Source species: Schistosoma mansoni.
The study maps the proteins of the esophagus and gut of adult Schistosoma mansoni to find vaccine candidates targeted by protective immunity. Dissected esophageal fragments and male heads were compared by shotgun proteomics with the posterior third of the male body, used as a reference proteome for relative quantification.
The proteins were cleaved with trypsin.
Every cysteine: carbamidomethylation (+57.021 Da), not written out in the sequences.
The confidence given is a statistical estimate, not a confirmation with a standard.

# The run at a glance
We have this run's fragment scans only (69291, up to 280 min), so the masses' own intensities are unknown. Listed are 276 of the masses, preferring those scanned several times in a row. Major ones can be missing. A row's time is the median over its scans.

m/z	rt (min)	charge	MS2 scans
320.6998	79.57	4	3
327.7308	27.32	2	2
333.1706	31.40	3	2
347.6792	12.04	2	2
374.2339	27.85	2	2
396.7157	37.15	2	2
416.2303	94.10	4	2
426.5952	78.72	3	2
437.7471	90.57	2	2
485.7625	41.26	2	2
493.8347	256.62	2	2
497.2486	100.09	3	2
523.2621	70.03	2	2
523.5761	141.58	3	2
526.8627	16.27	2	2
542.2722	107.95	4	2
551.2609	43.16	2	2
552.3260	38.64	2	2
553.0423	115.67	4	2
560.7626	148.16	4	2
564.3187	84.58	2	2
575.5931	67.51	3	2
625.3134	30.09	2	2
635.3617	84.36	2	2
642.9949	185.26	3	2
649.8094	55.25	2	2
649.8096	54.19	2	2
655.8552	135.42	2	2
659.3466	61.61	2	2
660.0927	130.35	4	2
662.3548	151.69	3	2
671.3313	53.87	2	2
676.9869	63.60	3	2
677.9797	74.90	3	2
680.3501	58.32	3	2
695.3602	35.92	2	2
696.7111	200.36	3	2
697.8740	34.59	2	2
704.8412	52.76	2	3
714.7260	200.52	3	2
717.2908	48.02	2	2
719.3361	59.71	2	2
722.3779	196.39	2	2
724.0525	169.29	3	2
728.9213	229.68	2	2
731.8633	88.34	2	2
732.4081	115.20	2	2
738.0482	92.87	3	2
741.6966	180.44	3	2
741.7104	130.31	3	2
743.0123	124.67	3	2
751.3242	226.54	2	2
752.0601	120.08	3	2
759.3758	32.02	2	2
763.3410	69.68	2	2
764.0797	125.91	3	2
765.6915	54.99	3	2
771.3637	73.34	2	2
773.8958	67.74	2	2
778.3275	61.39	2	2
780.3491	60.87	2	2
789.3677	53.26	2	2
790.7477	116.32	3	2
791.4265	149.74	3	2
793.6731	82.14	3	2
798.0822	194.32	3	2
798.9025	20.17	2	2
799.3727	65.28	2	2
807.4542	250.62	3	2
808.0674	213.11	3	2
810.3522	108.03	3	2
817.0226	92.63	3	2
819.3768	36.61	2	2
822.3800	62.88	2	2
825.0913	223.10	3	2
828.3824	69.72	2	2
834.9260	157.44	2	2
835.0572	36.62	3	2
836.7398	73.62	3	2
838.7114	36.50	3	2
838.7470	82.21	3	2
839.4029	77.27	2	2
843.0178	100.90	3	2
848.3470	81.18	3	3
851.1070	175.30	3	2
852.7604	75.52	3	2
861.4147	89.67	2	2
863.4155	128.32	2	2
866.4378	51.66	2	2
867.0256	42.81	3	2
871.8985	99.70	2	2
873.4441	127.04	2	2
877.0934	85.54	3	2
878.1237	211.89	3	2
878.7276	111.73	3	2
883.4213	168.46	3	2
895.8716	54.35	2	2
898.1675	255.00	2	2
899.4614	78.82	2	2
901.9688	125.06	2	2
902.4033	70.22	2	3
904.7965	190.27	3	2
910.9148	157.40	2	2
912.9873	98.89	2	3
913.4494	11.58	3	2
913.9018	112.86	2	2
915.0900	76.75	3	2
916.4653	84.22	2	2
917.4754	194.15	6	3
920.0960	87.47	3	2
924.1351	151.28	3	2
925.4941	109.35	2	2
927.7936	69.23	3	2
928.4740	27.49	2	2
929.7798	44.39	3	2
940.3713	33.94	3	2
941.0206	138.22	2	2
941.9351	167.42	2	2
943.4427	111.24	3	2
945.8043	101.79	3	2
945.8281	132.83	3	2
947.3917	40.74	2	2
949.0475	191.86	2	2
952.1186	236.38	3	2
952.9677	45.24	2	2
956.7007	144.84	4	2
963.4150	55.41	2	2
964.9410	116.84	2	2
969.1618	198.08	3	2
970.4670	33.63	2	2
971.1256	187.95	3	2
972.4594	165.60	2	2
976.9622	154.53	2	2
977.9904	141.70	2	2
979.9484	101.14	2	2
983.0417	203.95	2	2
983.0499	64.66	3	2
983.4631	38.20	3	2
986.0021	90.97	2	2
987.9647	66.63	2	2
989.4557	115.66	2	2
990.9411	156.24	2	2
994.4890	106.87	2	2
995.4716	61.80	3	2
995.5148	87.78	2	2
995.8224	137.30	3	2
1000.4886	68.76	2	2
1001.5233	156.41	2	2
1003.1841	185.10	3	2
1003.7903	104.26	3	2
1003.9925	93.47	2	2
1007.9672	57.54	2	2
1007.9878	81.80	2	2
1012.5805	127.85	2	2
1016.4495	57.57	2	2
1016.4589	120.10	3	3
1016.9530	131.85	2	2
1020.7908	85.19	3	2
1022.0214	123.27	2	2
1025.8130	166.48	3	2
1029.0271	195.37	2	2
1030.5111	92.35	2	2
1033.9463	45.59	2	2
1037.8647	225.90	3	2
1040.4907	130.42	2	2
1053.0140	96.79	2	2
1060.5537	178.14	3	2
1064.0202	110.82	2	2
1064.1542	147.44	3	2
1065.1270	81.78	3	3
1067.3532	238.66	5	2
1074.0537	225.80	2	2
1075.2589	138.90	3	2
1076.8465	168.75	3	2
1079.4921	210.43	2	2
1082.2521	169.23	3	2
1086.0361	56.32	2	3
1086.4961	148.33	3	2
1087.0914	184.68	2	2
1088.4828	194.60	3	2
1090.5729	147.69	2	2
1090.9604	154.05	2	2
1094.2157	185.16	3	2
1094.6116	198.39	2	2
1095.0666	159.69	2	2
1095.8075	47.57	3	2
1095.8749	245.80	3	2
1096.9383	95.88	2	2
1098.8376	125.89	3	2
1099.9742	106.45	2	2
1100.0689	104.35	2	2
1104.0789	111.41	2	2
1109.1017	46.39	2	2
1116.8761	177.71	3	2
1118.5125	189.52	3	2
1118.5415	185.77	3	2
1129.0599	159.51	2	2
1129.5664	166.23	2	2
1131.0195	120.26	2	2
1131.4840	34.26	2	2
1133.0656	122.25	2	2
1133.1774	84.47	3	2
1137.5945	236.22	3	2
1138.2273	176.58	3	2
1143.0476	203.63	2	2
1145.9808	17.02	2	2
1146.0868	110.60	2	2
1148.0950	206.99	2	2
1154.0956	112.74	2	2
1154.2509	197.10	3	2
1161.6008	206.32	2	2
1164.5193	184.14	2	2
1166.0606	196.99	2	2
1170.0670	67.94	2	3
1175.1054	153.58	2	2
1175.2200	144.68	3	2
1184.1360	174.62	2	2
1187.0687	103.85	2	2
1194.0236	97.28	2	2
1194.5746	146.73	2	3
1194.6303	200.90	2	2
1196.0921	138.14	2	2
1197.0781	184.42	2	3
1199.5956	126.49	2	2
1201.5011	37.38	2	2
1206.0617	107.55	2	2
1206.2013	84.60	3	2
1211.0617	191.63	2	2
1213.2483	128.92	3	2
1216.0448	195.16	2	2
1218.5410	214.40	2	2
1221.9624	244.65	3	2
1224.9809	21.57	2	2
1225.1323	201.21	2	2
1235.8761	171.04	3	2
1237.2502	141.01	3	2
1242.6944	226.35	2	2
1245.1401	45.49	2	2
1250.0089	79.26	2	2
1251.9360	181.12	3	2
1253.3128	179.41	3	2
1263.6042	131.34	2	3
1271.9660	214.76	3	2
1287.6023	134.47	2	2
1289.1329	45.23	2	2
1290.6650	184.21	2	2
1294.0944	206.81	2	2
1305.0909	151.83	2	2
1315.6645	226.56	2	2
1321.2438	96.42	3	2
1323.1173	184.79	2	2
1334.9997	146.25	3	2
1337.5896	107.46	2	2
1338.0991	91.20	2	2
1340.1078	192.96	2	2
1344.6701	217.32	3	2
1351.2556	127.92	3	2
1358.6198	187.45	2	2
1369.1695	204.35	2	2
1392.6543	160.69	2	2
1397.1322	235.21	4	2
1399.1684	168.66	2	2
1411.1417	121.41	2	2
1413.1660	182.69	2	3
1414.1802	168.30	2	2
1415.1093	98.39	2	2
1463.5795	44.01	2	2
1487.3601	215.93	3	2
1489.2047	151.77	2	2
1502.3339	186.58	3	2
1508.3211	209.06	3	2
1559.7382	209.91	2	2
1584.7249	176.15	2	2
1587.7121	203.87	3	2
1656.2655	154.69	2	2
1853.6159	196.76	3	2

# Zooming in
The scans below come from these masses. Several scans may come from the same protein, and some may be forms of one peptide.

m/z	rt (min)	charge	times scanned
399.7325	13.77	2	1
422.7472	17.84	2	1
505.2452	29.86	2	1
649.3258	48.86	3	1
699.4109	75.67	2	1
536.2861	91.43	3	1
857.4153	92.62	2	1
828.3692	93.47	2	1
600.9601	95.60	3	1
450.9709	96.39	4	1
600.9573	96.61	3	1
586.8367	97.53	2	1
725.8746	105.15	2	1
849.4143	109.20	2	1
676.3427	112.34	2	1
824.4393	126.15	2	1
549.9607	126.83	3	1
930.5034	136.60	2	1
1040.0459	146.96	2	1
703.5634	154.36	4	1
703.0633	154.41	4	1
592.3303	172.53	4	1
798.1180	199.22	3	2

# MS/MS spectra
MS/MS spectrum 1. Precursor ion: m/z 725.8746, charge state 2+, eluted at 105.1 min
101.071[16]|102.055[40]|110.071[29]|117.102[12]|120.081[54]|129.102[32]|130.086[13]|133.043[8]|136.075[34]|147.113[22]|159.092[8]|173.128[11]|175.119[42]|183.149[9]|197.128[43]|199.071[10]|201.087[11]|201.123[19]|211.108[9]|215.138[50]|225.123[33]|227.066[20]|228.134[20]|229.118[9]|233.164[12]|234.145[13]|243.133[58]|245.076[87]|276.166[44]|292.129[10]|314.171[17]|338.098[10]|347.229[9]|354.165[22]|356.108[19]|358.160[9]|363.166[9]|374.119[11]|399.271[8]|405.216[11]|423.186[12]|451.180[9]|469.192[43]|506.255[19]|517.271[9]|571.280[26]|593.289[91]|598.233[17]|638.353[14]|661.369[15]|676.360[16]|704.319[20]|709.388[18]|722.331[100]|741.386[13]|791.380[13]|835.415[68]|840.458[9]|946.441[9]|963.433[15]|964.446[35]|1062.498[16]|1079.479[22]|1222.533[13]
Top candidate: IEAAEDIAYQLSK
Chance of being right: 99%
Could also be: n/a
Source protein: Prohibitin (A0A5K4FC32)
Peak assignments: immonium Q at 101.071 | immonium E at 102.055 | y1-H2O at 129.102 | y1-NH3 at 130.086 | immonium Y at 136.075 | y1 at 147.113 | a2 at 215.138 | b2-H2O at 225.123 | y2 at 234.145 | b2 at 243.133 | b3 at 314.171 | y3 at 347.229 | y5 at 638.353 | y6 at 709.388

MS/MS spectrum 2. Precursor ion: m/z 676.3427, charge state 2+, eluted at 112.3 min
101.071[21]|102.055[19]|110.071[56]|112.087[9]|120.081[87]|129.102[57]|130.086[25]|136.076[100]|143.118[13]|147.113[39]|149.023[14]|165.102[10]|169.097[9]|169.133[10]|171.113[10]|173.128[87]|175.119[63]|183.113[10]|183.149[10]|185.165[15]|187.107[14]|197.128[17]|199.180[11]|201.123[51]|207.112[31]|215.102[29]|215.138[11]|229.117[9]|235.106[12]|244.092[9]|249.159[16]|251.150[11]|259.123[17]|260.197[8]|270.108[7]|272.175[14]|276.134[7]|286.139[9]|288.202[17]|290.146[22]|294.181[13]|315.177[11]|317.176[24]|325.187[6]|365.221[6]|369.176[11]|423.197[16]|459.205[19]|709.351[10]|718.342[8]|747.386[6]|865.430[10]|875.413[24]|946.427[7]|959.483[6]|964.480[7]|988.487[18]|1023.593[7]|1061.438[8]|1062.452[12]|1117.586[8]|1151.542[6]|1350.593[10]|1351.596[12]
Top candidate: VDATVEEELAFK as its M+1 isotope
Chance of being right: 90%
Could also be: n/a
Source protein: Protein disulfide-isomerase (G4LYC3)
Peak assignments: immonium E at 102.055 | immonium F at 120.081 | y1-H2O at 129.102 | y1-NH3 at 130.086 | y1 at 147.113 | a2 at 187.107 | b2 at 215.102 | b3 at 286.139 | y2 at 294.181 | y3 at 365.221 | b4-H2O at 369.176 | int. TVEE at 459.205 | y7 at 865.430

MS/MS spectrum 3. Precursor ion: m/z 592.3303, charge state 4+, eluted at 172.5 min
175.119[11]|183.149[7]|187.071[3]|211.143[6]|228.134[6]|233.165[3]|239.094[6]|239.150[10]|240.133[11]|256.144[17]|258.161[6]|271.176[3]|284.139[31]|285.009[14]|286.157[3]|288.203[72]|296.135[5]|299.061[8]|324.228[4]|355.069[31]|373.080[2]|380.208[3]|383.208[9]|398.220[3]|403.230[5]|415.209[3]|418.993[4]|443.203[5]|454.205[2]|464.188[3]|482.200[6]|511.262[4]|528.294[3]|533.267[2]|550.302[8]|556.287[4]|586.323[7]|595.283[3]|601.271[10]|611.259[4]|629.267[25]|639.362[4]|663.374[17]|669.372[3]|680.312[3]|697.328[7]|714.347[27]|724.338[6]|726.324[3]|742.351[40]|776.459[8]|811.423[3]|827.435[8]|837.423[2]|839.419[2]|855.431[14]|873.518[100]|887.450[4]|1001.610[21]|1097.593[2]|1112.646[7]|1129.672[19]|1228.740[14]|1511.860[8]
Top candidate: GEGTHFIIPWVQKPIIFDIR
Chance of being right: 99%
Could also be: n/a
Source protein: Prohibitin (A0A5K4FC32)
Peak assignments: y1 at 175.119 | int. IP-CO at 183.149 | b2 at 187.071 | int. IP at 211.143 | int. VQ at 228.134 | int. PW-CO at 256.144 | int. WV-CO at 258.161 | y2-NH3 at 271.176 | int. PW at 284.139 | int. WV at 286.157 | y2 at 288.203 | int. GTH at 296.135 | int. IIP at 324.228 | int. PWV at 383.208 | int. HFI at 398.220 | y3 at 403.230 | int. GTHF at 443.203 | a5 at 454.205 | b5-H2O at 464.188 | b5 at 482.200 | y4-NH3 at 533.267 | y4 at 550.302 | int. PIIFD at 586.323 | a6 at 601.271 | b6-H2O at 611.259 | b6 at 629.267 | int. PWVQK at 639.362 | b7-H2O at 724.338 | b7 at 742.351 | y6 at 776.459 | a8 at 827.435 | b8-H2O at 837.423 | b8 at 855.431 | y7 at 873.518 | y8 at 1001.610 | y9-NH3 at 1112.646 | y9 at 1129.672 | y10 at 1228.740 | y12 at 1511.860

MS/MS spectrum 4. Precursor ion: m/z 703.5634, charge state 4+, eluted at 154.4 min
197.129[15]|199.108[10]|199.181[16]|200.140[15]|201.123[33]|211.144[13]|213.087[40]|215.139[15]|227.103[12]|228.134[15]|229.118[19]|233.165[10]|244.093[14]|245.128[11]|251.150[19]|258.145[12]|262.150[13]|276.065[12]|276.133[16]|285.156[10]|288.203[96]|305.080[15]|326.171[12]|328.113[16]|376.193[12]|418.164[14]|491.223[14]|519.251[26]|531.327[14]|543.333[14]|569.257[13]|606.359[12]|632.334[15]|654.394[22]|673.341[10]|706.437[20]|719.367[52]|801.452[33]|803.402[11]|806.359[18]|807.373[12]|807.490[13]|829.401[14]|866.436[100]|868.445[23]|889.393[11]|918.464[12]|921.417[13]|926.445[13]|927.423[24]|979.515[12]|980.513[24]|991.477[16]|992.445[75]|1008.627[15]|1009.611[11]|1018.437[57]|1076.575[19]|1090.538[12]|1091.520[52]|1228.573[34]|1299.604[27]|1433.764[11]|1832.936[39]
Top candidate: GLWCDPDIN[+0.9840]EFYAHVADCDKDLR as its M+1 isotope
Chance of being right: 45%
Could also be: GLWCDPDINEFYAHVADCDKDLR as its M+2 isotope, 40%
Deamidation and a 13C precursor both add about 1 Da.
Source protein: NADH dehydrogenase [ubiquinone] 1 alpha subcomplex subunit 13 (G4LXG8)
Peak assignments (top candidate): y2 at 288.203 | int. PDI at 326.171 | int. DPD at 328.113 | y4 at 531.327 | y7 at 921.417 | y15^2 at 927.423 | y8 at 992.445 | y9 at 1091.520 | y10 at 1228.573 | y11 at 1299.604

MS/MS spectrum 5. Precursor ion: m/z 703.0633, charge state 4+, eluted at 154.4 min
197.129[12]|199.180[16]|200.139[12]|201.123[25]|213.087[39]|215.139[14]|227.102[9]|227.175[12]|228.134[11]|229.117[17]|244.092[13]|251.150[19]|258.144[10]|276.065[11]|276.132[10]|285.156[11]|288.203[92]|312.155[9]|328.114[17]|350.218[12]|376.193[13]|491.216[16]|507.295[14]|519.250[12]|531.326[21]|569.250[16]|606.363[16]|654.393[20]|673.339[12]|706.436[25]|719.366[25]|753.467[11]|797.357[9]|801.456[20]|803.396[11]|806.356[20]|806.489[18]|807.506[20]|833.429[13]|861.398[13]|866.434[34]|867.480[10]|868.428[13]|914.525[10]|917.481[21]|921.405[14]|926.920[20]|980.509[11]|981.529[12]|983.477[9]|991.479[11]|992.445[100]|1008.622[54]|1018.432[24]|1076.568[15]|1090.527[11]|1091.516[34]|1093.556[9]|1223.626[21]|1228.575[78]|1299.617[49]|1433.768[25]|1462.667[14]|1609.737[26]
Top candidate: GLWCDPDINEFYAHVADCDKDLR
Chance of being right: 99%
Could also be: n/a
Source protein: NADH dehydrogenase [ubiquinone] 1 alpha subcomplex subunit 13 (G4LXG8)
Peak assignments: y2 at 288.203 | int. DPD at 328.114 | y4 at 531.326 | y14-NH3^2 at 861.398 | y7 at 921.405 | y15^2 at 926.920 | y16^2 at 983.477 | y8 at 992.445 | y9 at 1091.516 | y10 at 1228.575 | y11 at 1299.617 | y12 at 1462.667 | y13 at 1609.737

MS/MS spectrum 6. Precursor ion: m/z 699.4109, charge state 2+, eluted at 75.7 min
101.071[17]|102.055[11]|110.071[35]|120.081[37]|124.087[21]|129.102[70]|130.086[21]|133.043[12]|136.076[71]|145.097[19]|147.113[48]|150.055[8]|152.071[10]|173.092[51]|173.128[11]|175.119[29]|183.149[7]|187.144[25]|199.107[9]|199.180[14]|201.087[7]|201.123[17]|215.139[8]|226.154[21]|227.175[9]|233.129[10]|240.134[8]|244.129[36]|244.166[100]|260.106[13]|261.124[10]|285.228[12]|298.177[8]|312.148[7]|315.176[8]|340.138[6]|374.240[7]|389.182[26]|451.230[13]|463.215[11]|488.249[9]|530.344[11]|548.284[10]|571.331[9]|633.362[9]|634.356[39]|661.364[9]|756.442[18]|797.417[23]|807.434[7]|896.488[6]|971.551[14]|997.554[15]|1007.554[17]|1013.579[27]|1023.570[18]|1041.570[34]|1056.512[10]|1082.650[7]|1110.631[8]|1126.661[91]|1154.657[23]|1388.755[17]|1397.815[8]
Top candidate: ILFRPEPSTLPK
Chance of being right: 99%
Could also be: n/a
Source protein: Prohibitin (A0A5K4FC32)
Peak assignments: immonium E at 102.055 | immonium F at 120.081 | y1-H2O at 129.102 | y1-NH3 at 130.086 | y1 at 147.113 | a2 at 199.180 | y2-H2O at 226.154 | b2 at 227.175 | y2 at 244.166 | b3 at 374.240 | b4 at 530.344 | y11-NH3^2 at 634.356 | b6 at 756.442 | y9-NH3 at 1007.554 | a9 at 1013.579 | b9-H2O at 1023.570 | b9 at 1041.570 | a10 at 1126.661 | b10 at 1154.657 | precursor at 1397.815

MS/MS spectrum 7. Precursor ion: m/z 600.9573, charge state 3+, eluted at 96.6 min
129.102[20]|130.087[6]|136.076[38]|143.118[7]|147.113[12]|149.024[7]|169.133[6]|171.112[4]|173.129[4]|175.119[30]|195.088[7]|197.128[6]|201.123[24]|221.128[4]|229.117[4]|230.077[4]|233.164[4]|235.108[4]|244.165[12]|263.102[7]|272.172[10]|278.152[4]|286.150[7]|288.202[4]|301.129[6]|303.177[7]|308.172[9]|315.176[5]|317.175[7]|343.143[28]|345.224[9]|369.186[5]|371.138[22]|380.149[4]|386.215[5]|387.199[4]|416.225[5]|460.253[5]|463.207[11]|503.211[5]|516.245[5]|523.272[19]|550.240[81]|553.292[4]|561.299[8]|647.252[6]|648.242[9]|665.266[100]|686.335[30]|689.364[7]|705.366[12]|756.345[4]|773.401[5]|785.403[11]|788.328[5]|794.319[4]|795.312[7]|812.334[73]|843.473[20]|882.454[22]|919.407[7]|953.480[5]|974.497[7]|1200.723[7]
Top candidate: IGHWFDYPVYHNPR
Chance of being right: 99%
Could also be: n/a
Source protein: NADH dehydrogenase [ubiquinone] 1 alpha subcomplex subunit 13 (G4LXG8)
Peak assignments: immonium Y at 136.076 | a2 at 143.118 | b2 at 171.112 | y1 at 175.119 | y2 at 272.172 | b3 at 308.172 | y3-NH3 at 369.186 | y3 at 386.215 | y4 at 523.272 | y5 at 686.335 | b6 at 756.345 | y6 at 785.403 | y7 at 882.454 | b7 at 919.407

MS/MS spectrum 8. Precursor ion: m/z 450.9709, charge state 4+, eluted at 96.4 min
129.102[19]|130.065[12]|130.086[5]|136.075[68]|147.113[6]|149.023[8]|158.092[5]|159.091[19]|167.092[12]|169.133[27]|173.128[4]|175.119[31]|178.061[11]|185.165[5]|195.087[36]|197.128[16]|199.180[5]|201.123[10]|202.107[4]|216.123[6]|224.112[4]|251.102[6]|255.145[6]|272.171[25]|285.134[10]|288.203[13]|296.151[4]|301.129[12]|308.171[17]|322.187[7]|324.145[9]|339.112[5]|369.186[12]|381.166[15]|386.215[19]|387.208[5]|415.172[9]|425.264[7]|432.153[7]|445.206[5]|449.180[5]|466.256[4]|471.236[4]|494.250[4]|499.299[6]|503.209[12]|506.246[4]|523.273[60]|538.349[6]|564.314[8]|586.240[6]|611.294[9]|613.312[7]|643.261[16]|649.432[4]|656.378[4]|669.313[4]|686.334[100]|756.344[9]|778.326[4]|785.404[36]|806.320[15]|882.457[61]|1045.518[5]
The same neutral mass as scan 7, in a different charge state and at about the same time. Recurring here: scan 7's b6, y1, y2, y3, y4, y5, y6 and y7.
Top candidate: IGHWFDYPVYHNPR
Chance of being right: 99%
Could also be: n/a
Source protein: NADH dehydrogenase [ubiquinone] 1 alpha subcomplex subunit 13 (G4LXG8)
Peak assignments: immonium Y at 136.075 | y1-NH3 at 158.092 | immonium W at 159.091 | int. GH-CO at 167.092 | int. PV-CO at 169.133 | y1 at 175.119 | int. GH at 195.087 | int. PV at 197.128 | y2-NH3 at 255.145 | y2 at 272.171 | int. HW-CO at 296.151 | int. YH at 301.129 | b3 at 308.171 | int. HW at 324.145 | y3-NH3 at 369.186 | int. GHW at 381.166 | y3 at 386.215 | int. YHN at 415.172 | int. WFD at 449.180 | a4 at 466.256 | b4 at 494.250 | y4-NH3 at 506.246 | y4 at 523.273 | int. HWFD at 586.240 | int. PVYHN at 611.294 | y5-NH3 at 669.313 | y5 at 686.334 | b6 at 756.344 | y6 at 785.404 | y7 at 882.457 | y8 at 1045.518

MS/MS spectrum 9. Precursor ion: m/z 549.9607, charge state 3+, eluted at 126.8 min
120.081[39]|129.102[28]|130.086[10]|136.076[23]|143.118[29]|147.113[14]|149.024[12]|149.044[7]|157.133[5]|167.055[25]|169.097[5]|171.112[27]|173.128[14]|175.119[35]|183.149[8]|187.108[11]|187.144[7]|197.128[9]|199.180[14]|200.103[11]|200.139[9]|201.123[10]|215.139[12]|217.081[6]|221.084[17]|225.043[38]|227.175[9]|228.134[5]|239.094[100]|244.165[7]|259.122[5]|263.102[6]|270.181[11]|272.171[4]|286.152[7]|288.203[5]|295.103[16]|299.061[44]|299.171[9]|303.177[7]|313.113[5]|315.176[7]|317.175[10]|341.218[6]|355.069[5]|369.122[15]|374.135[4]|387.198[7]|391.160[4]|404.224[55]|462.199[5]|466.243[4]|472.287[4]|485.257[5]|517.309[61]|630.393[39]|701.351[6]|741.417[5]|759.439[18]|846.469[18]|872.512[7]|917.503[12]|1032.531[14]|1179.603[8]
Top candidate: AVVAQFDASELITQR
Chance of being right: 99%
Could also be: n/a
Source protein: Prohibitin (A0A5K4FC32)
Peak assignments: immonium F at 120.081 | a2 at 143.118 | b2 at 171.112 | y1 at 175.119 | int. IT-CO at 187.144 | int. IT-H2O at 197.128 | int. LI-CO at 199.180 | int. AQ at 200.103 | int. IT at 215.139 | int. SE at 217.081 | int. LI at 227.175 | int. FD at 263.102 | b3 at 270.181 | y2-NH3 at 286.152 | int. VAQ at 299.171 | y2 at 303.177 | b4 at 341.218 | y3-NH3 at 387.198 | int. QFD at 391.160 | y3 at 404.224 | int. AQFD at 462.199 | y4 at 517.309 | y5 at 630.393 | y6-H2O at 741.417 | y6 at 759.439 | y7 at 846.469 | y8 at 917.503 | y9 at 1032.531 | y10 at 1179.603

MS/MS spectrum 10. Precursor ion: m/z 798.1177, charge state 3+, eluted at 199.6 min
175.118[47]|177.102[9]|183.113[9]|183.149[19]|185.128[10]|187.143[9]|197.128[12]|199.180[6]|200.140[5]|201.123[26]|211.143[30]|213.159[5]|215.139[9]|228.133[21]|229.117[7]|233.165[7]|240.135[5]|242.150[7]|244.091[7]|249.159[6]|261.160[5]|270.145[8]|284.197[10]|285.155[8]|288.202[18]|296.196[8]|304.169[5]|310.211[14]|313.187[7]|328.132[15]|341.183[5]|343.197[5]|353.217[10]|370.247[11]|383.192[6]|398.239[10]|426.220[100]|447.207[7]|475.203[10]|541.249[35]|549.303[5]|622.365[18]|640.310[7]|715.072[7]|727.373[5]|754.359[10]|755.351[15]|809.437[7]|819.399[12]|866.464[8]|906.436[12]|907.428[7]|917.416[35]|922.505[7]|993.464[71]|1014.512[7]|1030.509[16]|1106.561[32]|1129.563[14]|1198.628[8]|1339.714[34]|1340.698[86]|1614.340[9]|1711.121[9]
Top candidate: AGVGLLAASSILPLVLYNVDGGHR
Chance of being right: 99%
Could also be: n/a
Source protein: Prohibitin (A0A5K4FC32)
Peak assignments: y1 at 175.118 | a3 at 200.140 | b3 at 228.133 | int. GLL at 284.197 | b4 at 285.155 | int. PLV at 310.211 | int. LAAS at 343.197 | a5 at 370.247 | b5 at 398.239 | y4 at 426.220 | y5 at 541.249 | y6 at 640.310 | y7 at 754.359 | b10-H2O at 809.437 | y8 at 917.416 | y9 at 1030.509 | y10 at 1129.563 | y12 at 1339.714

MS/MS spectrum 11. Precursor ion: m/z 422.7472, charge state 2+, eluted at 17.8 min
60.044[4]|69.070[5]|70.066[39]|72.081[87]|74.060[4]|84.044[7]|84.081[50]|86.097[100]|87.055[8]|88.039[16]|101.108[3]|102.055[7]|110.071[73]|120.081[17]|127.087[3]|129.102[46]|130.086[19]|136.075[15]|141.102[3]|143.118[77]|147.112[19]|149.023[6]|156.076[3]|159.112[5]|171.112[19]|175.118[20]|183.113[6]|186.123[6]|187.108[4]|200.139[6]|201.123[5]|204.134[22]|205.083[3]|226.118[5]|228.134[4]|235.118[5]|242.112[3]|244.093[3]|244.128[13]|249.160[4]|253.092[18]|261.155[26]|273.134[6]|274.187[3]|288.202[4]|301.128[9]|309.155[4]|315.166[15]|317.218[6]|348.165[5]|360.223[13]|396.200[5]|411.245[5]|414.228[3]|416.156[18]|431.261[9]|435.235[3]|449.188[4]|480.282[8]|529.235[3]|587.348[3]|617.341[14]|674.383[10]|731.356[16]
Top candidate: AVSGVAVGGK
Chance of being right: 99%
Could also be: n/a
Source protein: SRP40_C domain-containing protein (A0A5K4EKH2)
Peak assignments: immonium S at 60.044 | immonium V at 72.081 | immonium K-NH3 at 84.081 | immonium K at 101.108 | y1-H2O at 129.102 | y1-NH3 at 130.086 | a2 at 143.118 | y1 at 147.112 | b2 at 171.112 | y2-H2O at 186.123 | y2-NH3 at 187.108 | y2 at 204.134 | int. GVA at 228.134 | y3-NH3 at 244.128 | y3 at 261.155 | b4 at 315.166 | y4 at 360.223 | y5 at 431.261 | y7 at 587.348 | y8 at 674.383

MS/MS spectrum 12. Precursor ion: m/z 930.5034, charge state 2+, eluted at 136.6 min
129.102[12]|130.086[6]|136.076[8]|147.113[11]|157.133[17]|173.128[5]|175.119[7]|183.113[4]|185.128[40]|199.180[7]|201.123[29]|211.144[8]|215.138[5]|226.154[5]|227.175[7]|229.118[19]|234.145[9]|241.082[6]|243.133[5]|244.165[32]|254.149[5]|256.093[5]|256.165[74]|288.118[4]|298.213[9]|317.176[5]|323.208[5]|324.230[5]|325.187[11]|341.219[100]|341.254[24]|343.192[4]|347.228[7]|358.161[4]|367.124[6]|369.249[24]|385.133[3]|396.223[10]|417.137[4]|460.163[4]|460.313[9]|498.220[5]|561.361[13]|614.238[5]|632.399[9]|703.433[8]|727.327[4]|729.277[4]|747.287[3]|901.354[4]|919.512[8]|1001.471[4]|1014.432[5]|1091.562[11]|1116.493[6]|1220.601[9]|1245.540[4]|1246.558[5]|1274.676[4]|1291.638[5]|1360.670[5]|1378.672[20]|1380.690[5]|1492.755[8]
Top candidate: LAAIISAEGDSEAATLLSK
Chance of being right: 99%
Could also be: n/a
Source protein: Prohibitin (A0A5K4FC32)
Peak assignments: y1-H2O at 129.102 | y1-NH3 at 130.086 | y1 at 147.113 | a2 at 157.133 | b2 at 185.128 | y2 at 234.145 | b3 at 256.165 | int. SAE at 288.118 | int. AII at 298.213 | a4 at 341.254 | y3 at 347.228 | b4 at 369.249 | y4 at 460.313 | y5 at 561.361 | y6 at 632.399 | y7 at 703.433 | y9 at 919.512 | y11 at 1091.562 | y12 at 1220.601 | y13 at 1291.638 | y14-H2O at 1360.670 | y14 at 1378.672

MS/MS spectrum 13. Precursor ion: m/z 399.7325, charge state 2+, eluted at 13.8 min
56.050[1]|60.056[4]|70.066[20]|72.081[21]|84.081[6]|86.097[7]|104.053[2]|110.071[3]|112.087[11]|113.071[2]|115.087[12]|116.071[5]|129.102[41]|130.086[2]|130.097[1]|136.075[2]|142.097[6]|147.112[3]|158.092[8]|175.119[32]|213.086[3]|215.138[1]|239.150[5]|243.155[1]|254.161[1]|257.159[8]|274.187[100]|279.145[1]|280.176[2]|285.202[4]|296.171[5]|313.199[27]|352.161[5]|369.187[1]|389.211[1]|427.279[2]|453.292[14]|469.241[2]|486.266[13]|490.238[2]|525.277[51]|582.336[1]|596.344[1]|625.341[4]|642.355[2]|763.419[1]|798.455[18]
Top candidate: GVRPDVR
Chance of being right: 99%
Could also be: n/a
Source protein: Prohibitin (A0A5K4FC32)
Peak assignments: immonium P at 70.066 | immonium V at 72.081 | immonium R-NH3 at 112.087 | a2 at 129.102 | y1-NH3 at 158.092 | y1 at 175.119 | int. PD at 213.086 | int. RP at 254.161 | y2-NH3 at 257.159 | y2 at 274.187 | a3 at 285.202 | b3-NH3 at 296.171 | b3 at 313.199 | int. RPD at 369.187 | y3 at 389.211 | y4-NH3 at 469.241 | y4 at 486.266 | b5 at 525.277 | y5-NH3 at 625.341 | precursor at 798.455

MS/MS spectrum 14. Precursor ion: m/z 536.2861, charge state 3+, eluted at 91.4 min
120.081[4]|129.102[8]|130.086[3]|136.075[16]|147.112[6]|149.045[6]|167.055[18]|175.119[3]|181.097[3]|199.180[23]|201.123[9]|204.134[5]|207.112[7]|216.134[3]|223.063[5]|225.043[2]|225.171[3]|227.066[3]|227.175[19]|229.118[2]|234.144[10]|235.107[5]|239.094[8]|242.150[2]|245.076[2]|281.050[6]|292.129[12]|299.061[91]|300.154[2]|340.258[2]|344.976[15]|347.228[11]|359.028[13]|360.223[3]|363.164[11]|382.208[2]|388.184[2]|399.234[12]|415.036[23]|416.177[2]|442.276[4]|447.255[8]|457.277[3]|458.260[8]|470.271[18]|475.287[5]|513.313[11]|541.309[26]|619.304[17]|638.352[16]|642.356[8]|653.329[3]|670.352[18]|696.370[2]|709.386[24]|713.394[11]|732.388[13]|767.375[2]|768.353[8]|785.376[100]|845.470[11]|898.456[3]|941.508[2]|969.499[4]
Relative to scan 1, the neutral mass is about 156.10 Da heavier. Recurring here: scan 1's y1, y2, y3, y5 and y6. Moved by the same mass: that scan's b2 to 399.234 (b3 here), b3 to 470.271 (b4 here).
Top candidate: RIEAAEDIAYQLSK
Chance of being right: 99%
Could also be: n/a
Source protein: Prohibitin (A0A5K4FC32)
Peak assignments: y1-H2O at 129.102 | y1-NH3 at 130.086 | immonium Y at 136.075 | y1 at 147.112 | int. LS at 201.123 | int. AY-CO at 207.112 | y2-H2O at 216.134 | int. ED-H2O at 227.066 | int. DI at 229.118 | y2 at 234.144 | int. AY at 235.107 | int. QL at 242.150 | int. ED at 245.076 | int. YQ at 292.129 | int. DIA at 300.154 | y3 at 347.228 | int. AYQ at 363.164 | b3-NH3 at 382.208 | b3 at 399.234 | a4 at 442.276 | y4-H2O at 457.277 | y4-NH3 at 458.260 | b4 at 470.271 | y4 at 475.287 | a5 at 513.313 | b5 at 541.309 | y5 at 638.352 | a6 at 642.356 | b6-NH3 at 653.329 | b6 at 670.352 | y6 at 709.386 | b7-NH3 at 768.353 | b7 at 785.376 | b8 at 898.456 | a9 at 941.508 | b9 at 969.499

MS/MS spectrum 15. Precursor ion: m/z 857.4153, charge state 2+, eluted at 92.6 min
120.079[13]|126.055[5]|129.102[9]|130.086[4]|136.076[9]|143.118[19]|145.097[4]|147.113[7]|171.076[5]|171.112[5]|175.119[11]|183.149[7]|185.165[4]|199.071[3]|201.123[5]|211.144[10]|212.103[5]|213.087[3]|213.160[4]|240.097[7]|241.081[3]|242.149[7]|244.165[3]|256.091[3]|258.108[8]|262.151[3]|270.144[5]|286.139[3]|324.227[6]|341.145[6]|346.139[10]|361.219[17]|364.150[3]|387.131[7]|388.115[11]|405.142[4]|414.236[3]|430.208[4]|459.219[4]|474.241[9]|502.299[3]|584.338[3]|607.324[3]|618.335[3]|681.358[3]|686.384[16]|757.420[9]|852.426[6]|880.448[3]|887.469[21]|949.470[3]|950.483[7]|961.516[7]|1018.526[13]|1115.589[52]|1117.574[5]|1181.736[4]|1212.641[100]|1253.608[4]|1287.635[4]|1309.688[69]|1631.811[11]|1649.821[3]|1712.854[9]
Top candidate: QEM[+15.9949]PPPGGFAPIDVSR
Chance of being right: 99%
Could also be: n/a
Source protein: NADH dehydrogenase [ubiquinone] 1 alpha subcomplex subunit 13 (G4LXG8)
Peak assignments: immonium F at 120.079 | y1 at 175.119 | int. PI-CO at 183.149 | int. PI at 211.144 | int. PGG at 212.103 | b2-H2O at 240.097 | b2-NH3 at 241.081 | b2 at 258.108 | y2 at 262.151 | b3-CH4SO at 341.145 | y3 at 361.219 | b3-H2O at 387.131 | b3-NH3 at 388.115 | b3 at 405.142 | int. PGGFA at 430.208 | y4-NH3 at 459.219 | y6 at 686.384 | y7 at 757.420 | y8-NH3 at 887.469 | y9 at 961.516 | y10 at 1018.526 | y11 at 1115.589 | y12 at 1212.641 | y13 at 1309.688

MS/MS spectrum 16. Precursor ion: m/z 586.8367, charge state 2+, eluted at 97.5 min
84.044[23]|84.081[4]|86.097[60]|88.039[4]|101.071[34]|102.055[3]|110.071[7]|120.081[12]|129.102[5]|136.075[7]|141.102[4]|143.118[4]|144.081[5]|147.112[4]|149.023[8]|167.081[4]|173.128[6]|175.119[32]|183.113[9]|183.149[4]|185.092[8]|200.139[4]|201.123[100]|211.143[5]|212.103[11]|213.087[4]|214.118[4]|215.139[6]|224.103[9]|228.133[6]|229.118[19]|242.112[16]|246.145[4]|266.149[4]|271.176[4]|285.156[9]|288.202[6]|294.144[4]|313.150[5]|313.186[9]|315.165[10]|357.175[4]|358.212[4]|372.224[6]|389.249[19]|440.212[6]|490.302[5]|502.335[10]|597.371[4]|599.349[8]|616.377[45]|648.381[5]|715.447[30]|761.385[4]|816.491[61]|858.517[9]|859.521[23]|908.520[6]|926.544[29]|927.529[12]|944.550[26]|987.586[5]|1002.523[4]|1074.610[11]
Top candidate: DLQTVNLTLR
Chance of being right: 50%
Could also be: DLQTVNITLR, 50%
Mass alone cannot separate the I and L versions.
Source protein: Prohibitin (A0A5K4FC32)
Peak assignments (top candidate): immonium Q-NH3 at 84.044 | immonium L/I at 86.097 | a1 at 88.039 | immonium Q at 101.071 | y1 at 175.119 | int. NL-CO at 200.139 | a2 at 201.123 | int. VN at 214.118 | int. LT at 215.139 | int. NL at 228.133 | b2 at 229.118 | y2-NH3 at 271.176 | y2 at 288.202 | int. TVN at 315.165 | b3 at 357.175 | y3-NH3 at 372.224 | y3 at 389.249 | b4-H2O at 440.212 | y4 at 502.335 | y5-NH3 at 599.349 | y5 at 616.377 | y6 at 715.447 | y7 at 816.491 | y8-H2O at 926.544 | y8-NH3 at 927.529 | y8 at 944.550

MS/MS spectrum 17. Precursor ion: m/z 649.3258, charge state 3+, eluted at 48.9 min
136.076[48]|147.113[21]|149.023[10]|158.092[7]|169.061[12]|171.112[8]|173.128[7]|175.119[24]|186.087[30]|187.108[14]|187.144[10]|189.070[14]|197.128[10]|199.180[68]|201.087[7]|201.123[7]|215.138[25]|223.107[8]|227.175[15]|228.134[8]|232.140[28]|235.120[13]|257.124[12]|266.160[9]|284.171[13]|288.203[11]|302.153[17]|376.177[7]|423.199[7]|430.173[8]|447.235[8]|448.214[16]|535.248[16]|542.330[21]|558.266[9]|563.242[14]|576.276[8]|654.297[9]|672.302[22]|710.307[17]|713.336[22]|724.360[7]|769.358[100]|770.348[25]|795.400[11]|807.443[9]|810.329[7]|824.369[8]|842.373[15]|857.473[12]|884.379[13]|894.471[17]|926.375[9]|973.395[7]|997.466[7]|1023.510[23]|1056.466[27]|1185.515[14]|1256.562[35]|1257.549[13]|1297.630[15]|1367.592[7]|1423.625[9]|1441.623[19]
Top candidate: unidentified
Part of the spectrum fits: MGLLDPHTSDGR [z=2] - y1 at 175.119 | b2 at 189.070 | y2 at 232.140 | b3 at 302.153 | y5 at 535.248 | y6 at 672.302 | y7 at 769.358 | y9 at 997.466

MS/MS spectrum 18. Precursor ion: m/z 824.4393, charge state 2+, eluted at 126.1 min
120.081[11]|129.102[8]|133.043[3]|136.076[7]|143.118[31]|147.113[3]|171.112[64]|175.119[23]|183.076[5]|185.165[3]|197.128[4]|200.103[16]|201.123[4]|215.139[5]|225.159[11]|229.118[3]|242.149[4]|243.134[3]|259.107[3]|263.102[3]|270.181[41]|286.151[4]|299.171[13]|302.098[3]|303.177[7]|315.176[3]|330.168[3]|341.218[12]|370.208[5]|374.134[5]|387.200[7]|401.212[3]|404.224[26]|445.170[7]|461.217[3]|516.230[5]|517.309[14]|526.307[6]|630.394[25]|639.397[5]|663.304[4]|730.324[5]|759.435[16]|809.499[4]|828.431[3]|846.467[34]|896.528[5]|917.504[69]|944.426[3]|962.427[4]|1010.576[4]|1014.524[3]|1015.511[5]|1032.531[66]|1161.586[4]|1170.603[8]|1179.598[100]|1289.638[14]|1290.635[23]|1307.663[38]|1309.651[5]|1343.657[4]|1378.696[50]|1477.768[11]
The same neutral mass as scan 9, at another charge. Recurring here: scan 9's y3, y4, y5, y6, y7, y8, y9 and y10.
Top candidate: AVVAQFDASELITQR
Chance of being right: 99%
Could also be: n/a
Source protein: Prohibitin (A0A5K4FC32)
Peak assignments: immonium F at 120.081 | a2 at 143.118 | b2 at 171.112 | y1 at 175.119 | int. IT-H2O at 197.128 | int. AQ at 200.103 | int. IT at 215.139 | int. EL at 243.134 | int. FD at 263.102 | b3 at 270.181 | y2-NH3 at 286.151 | int. VAQ at 299.171 | y2 at 303.177 | int. SEL at 330.168 | b4 at 341.218 | y3-NH3 at 387.200 | y3 at 404.224 | y4 at 517.309 | y5 at 630.394 | y6 at 759.435 | y7 at 846.467 | y8 at 917.504 | y9-H2O at 1014.524 | y9-NH3 at 1015.511 | y9 at 1032.531 | y10-H2O at 1161.586 | y10 at 1179.598 | y11-H2O at 1289.638 | y11-NH3 at 1290.635 | y11 at 1307.663 | y12 at 1378.696 | y13 at 1477.768

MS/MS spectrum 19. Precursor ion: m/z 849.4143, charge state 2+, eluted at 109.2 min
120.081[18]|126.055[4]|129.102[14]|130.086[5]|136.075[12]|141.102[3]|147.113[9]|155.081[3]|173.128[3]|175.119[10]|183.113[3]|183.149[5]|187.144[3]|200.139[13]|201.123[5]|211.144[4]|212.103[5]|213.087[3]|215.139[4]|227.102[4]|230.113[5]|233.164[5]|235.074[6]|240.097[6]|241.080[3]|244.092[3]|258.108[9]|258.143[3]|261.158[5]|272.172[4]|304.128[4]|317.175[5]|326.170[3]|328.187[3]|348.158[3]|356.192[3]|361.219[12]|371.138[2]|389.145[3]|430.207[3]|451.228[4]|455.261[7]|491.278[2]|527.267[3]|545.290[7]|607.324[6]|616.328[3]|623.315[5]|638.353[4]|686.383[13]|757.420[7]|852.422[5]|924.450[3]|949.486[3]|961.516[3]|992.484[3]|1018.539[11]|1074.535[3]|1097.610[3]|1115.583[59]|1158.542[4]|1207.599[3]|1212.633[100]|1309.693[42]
Against scan 15, the neutral mass is about 16.00 Da lighter. Shared peaks include scan 15's y3, y6, y7, y9, y10, y11, y12 and y13. Shifted by that mass: that scan's b3 to 389.145.
Top candidate: QEMPPPGGFAPIDVSR
Chance of being right: 90%
Could also be: n/a
Source protein: NADH dehydrogenase [ubiquinone] 1 alpha subcomplex subunit 13 (G4LXG8)
Peak assignments: immonium F at 120.081 | int. PG at 155.081 | y1 at 175.119 | int. PI-CO at 183.149 | int. PI at 211.144 | int. PGG at 212.103 | a2 at 230.113 | b2-H2O at 240.097 | b2-NH3 at 241.080 | b2 at 258.108 | int. PID at 326.170 | int. IDV at 328.187 | y3 at 361.219 | b3-H2O at 371.138 | b3 at 389.145 | int. PGGFA at 430.207 | y6 at 686.383 | y7 at 757.420 | y9 at 961.516 | y10 at 1018.539 | y11 at 1115.583 | y12 at 1212.633 | y13 at 1309.693

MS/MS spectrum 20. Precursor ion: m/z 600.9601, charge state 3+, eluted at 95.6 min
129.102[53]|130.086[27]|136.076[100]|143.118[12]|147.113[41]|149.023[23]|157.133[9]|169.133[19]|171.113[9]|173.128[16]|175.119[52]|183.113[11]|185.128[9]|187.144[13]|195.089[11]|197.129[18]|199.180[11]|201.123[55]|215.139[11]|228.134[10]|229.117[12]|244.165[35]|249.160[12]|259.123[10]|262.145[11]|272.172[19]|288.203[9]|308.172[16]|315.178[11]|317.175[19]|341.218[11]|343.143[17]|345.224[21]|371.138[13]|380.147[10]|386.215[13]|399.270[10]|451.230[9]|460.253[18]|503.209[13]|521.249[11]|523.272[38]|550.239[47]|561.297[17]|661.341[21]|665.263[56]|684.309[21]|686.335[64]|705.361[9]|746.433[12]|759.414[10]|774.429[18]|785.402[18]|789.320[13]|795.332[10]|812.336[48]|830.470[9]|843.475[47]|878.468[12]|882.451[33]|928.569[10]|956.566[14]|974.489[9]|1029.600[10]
Same neutral mass as scan 8, at another charge. Shared peaks include scan 8's b3, y1, y2, y3, y4, y5, y6 and y7.
Top candidate: IGHWFDYPVYHNPR
Chance of being right: 99%
Could also be: n/a
Source protein: NADH dehydrogenase [ubiquinone] 1 alpha subcomplex subunit 13 (G4LXG8)
Peak assignments: immonium Y at 136.076 | a2 at 143.118 | b2 at 171.113 | y1 at 175.119 | y2 at 272.172 | b3 at 308.172 | y3 at 386.215 | y4 at 523.272 | y5 at 686.335 | y6 at 785.402 | y7 at 882.451

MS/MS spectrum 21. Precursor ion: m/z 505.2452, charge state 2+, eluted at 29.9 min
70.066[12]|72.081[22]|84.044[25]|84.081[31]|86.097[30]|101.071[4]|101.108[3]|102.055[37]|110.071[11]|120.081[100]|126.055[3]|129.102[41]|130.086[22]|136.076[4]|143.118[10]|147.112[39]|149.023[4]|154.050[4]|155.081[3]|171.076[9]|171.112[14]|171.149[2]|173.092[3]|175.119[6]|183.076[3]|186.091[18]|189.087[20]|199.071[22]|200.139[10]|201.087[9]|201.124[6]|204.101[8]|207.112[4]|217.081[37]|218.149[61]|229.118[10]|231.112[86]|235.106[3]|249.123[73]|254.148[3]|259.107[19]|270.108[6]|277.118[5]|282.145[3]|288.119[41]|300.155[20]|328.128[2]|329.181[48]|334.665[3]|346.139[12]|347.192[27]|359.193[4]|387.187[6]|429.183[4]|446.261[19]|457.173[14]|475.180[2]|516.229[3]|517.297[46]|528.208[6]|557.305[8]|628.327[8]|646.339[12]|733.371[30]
Top candidate: EFSEAVEAK
Chance of being right: 99%
Could also be: n/a
Source protein: Prohibitin (A0A5K4FC32)
Peak assignments: immonium V at 72.081 | immonium E-H2O at 84.044 | immonium K-NH3 at 84.081 | immonium K at 101.108 | a1 at 102.055 | immonium F at 120.081 | y1-H2O at 129.102 | y1-NH3 at 130.086 | int. AV-CO at 143.118 | y1 at 147.112 | int. AV at 171.112 | int. EA-CO at 173.092 | int. EA-H2O at 183.076 | int. SE-CO at 189.087 | int. SE-H2O at 199.071 | y2-H2O at 200.139 | int. EA at 201.087 | y2-NH3 at 201.124 | int. FS-CO at 207.112 | int. SE at 217.081 | y2 at 218.149 | int. VE at 229.118 | int. FS at 235.106 | a2 at 249.123 | b2-H2O at 259.107 | int. SEA-H2O at 270.108 | b2 at 277.118 | int. EAV-H2O at 282.145 | int. SEA at 288.119 | int. EAV at 300.155 | y3-H2O at 329.181 | b3-H2O at 346.139 | y3 at 347.192 | int. SEAV at 387.187 | y4 at 446.261 | b4-H2O at 475.180 | y5 at 517.297 | y6-H2O at 628.327 | y6 at 646.339 | y7 at 733.371

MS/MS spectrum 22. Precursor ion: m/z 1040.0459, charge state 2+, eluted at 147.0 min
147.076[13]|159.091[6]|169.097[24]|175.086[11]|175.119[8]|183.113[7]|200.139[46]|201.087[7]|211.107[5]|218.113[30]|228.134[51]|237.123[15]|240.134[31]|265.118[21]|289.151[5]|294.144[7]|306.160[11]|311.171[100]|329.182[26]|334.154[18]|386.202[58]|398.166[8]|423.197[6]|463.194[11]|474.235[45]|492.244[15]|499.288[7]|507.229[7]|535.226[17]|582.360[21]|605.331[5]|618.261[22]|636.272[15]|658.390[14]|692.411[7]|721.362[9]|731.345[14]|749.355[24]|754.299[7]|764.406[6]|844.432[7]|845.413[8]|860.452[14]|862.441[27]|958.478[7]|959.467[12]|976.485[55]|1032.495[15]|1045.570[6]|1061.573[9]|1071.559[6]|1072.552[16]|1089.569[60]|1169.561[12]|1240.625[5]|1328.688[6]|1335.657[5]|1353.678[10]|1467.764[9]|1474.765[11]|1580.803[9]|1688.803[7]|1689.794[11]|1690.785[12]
Top candidate: NITYIPDGQHTLLNLPAAQ
Chance of being right: 99%
Could also be: n/a
Source protein: Prohibitin (A0A5K4FC32)
Peak assignments: y1 at 147.076 | int. PA at 169.097 | a2 at 200.139 | y2-NH3 at 201.087 | b2-NH3 at 211.107 | y2 at 218.113 | b2 at 228.134 | int. TY-CO at 237.123 | int. PAA at 240.134 | int. TY at 265.118 | y3 at 289.151 | b3-H2O at 311.171 | b3 at 329.182 | y4 at 386.202 | int. PDGQ at 398.166 | b4-H2O at 474.235 | b4 at 492.244 | y5 at 499.288 | int. PDGQH at 535.226 | b5 at 605.331 | int. PDGQHT at 636.272 | b12-H2O at 1335.657 | b12 at 1353.678 | y14 at 1474.765 | b14 at 1580.803

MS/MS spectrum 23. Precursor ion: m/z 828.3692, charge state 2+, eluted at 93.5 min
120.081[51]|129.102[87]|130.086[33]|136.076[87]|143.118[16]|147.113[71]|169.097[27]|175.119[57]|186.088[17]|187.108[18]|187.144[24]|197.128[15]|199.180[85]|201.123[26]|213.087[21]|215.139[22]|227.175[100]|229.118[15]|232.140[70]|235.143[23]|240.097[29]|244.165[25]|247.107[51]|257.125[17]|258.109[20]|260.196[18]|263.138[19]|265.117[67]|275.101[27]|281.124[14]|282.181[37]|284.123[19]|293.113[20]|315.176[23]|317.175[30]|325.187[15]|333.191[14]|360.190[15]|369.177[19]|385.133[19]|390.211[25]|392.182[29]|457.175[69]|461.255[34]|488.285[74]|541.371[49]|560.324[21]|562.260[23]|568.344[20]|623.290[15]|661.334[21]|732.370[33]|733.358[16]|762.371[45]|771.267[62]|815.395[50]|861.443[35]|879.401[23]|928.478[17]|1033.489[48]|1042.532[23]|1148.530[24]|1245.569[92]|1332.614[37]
Top candidate: EYEQNLM[+15.9949]GDVAGWK
Chance of being right: 99%
Could also be: n/a
Source protein: NADH dehydrogenase [ubiquinone] 1 alpha subcomplex subunit 13 (G4LXG8)
Peak assignments: y1-H2O at 129.102 | y1-NH3 at 130.086 | immonium Y at 136.076 | y1 at 147.113 | a2 at 265.117 | b2-H2O at 275.101 | b2 at 293.113 | y2 at 333.191 | y3 at 390.211 | y4 at 461.255 | y5 at 560.324 | y7 at 732.370 | y8 at 879.401 | y10-CH4SO at 1042.532

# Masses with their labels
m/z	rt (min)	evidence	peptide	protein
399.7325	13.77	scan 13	GVRPDVR	Prohibitin (A0A5K4FC32)
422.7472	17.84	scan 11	AVSGVAVGGK	SRP40_C domain-containing protein (A0A5K4EKH2)
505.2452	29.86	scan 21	EFSEAVEAK	Prohibitin (A0A5K4FC32)
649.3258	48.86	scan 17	unassigned	-
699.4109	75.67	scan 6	ILFRPEPSTLPK	Prohibitin (A0A5K4FC32)
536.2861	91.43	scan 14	RIEAAEDIAYQLSK	Prohibitin (A0A5K4FC32)
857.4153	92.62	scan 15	QEM[+15.9949]PPPGGFAPIDVSR	NADH dehydrogenase [ubiquinone] 1 alpha subcomplex subunit 13 (G4LXG8)
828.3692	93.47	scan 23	EYEQNLM[+15.9949]GDVAGWK	NADH dehydrogenase [ubiquinone] 1 alpha subcomplex subunit 13 (G4LXG8)
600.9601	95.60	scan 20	IGHWFDYPVYHNPR	NADH dehydrogenase [ubiquinone] 1 alpha subcomplex subunit 13 (G4LXG8)
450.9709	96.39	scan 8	IGHWFDYPVYHNPR	NADH dehydrogenase [ubiquinone] 1 alpha subcomplex subunit 13 (G4LXG8)
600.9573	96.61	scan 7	IGHWFDYPVYHNPR	NADH dehydrogenase [ubiquinone] 1 alpha subcomplex subunit 13 (G4LXG8)
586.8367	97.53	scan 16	DLQTVNLTLR (I or L uncertain)	Prohibitin (A0A5K4FC32)
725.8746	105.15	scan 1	IEAAEDIAYQLSK	Prohibitin (A0A5K4FC32)
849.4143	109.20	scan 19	QEMPPPGGFAPIDVSR	NADH dehydrogenase [ubiquinone] 1 alpha subcomplex subunit 13 (G4LXG8)
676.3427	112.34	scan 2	VDATVEEELAFK as its M+1 isotope	Protein disulfide-isomerase (G4LYC3)
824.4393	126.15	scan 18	AVVAQFDASELITQR	Prohibitin (A0A5K4FC32)
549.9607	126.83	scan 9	AVVAQFDASELITQR	Prohibitin (A0A5K4FC32)
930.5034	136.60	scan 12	LAAIISAEGDSEAATLLSK	Prohibitin (A0A5K4FC32)
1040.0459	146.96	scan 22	NITYIPDGQHTLLNLPAAQ	Prohibitin (A0A5K4FC32)
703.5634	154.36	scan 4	GLWCDPDIN[+0.9840]EFYAHVADCDKDLR as its M+1 isotope (uncertain)	NADH dehydrogenase [ubiquinone] 1 alpha subcomplex subunit 13 (G4LXG8)
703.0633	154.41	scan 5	GLWCDPDINEFYAHVADCDKDLR	NADH dehydrogenase [ubiquinone] 1 alpha subcomplex subunit 13 (G4LXG8)
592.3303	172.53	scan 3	GEGTHFIIPWVQKPIIFDIR	Prohibitin (A0A5K4FC32)
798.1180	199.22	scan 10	AGVGLLAASSILPLVLYNVDGGHR	Prohibitin (A0A5K4FC32)

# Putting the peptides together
- Scans 1, 3, 6, 9, 10, 12, 13, 14, 16, 18, 21 and 22: 11 peptides of Prohibitin (A0A5K4FC32). These scans cover residues 12-35, 44-70, 84-105, 129-143, 178-186, 208-226, 240-253 and 256-274 of its 274 residues.
- Scans 4, 5, 7, 8, 15, 19, 20 and 23: 4 peptides of NADH dehydrogenase [ubiquinone] 1 alpha subcomplex subunit 13 (G4LXG8). These scans cover residues 6-21 and 90-140 of its 148 residues.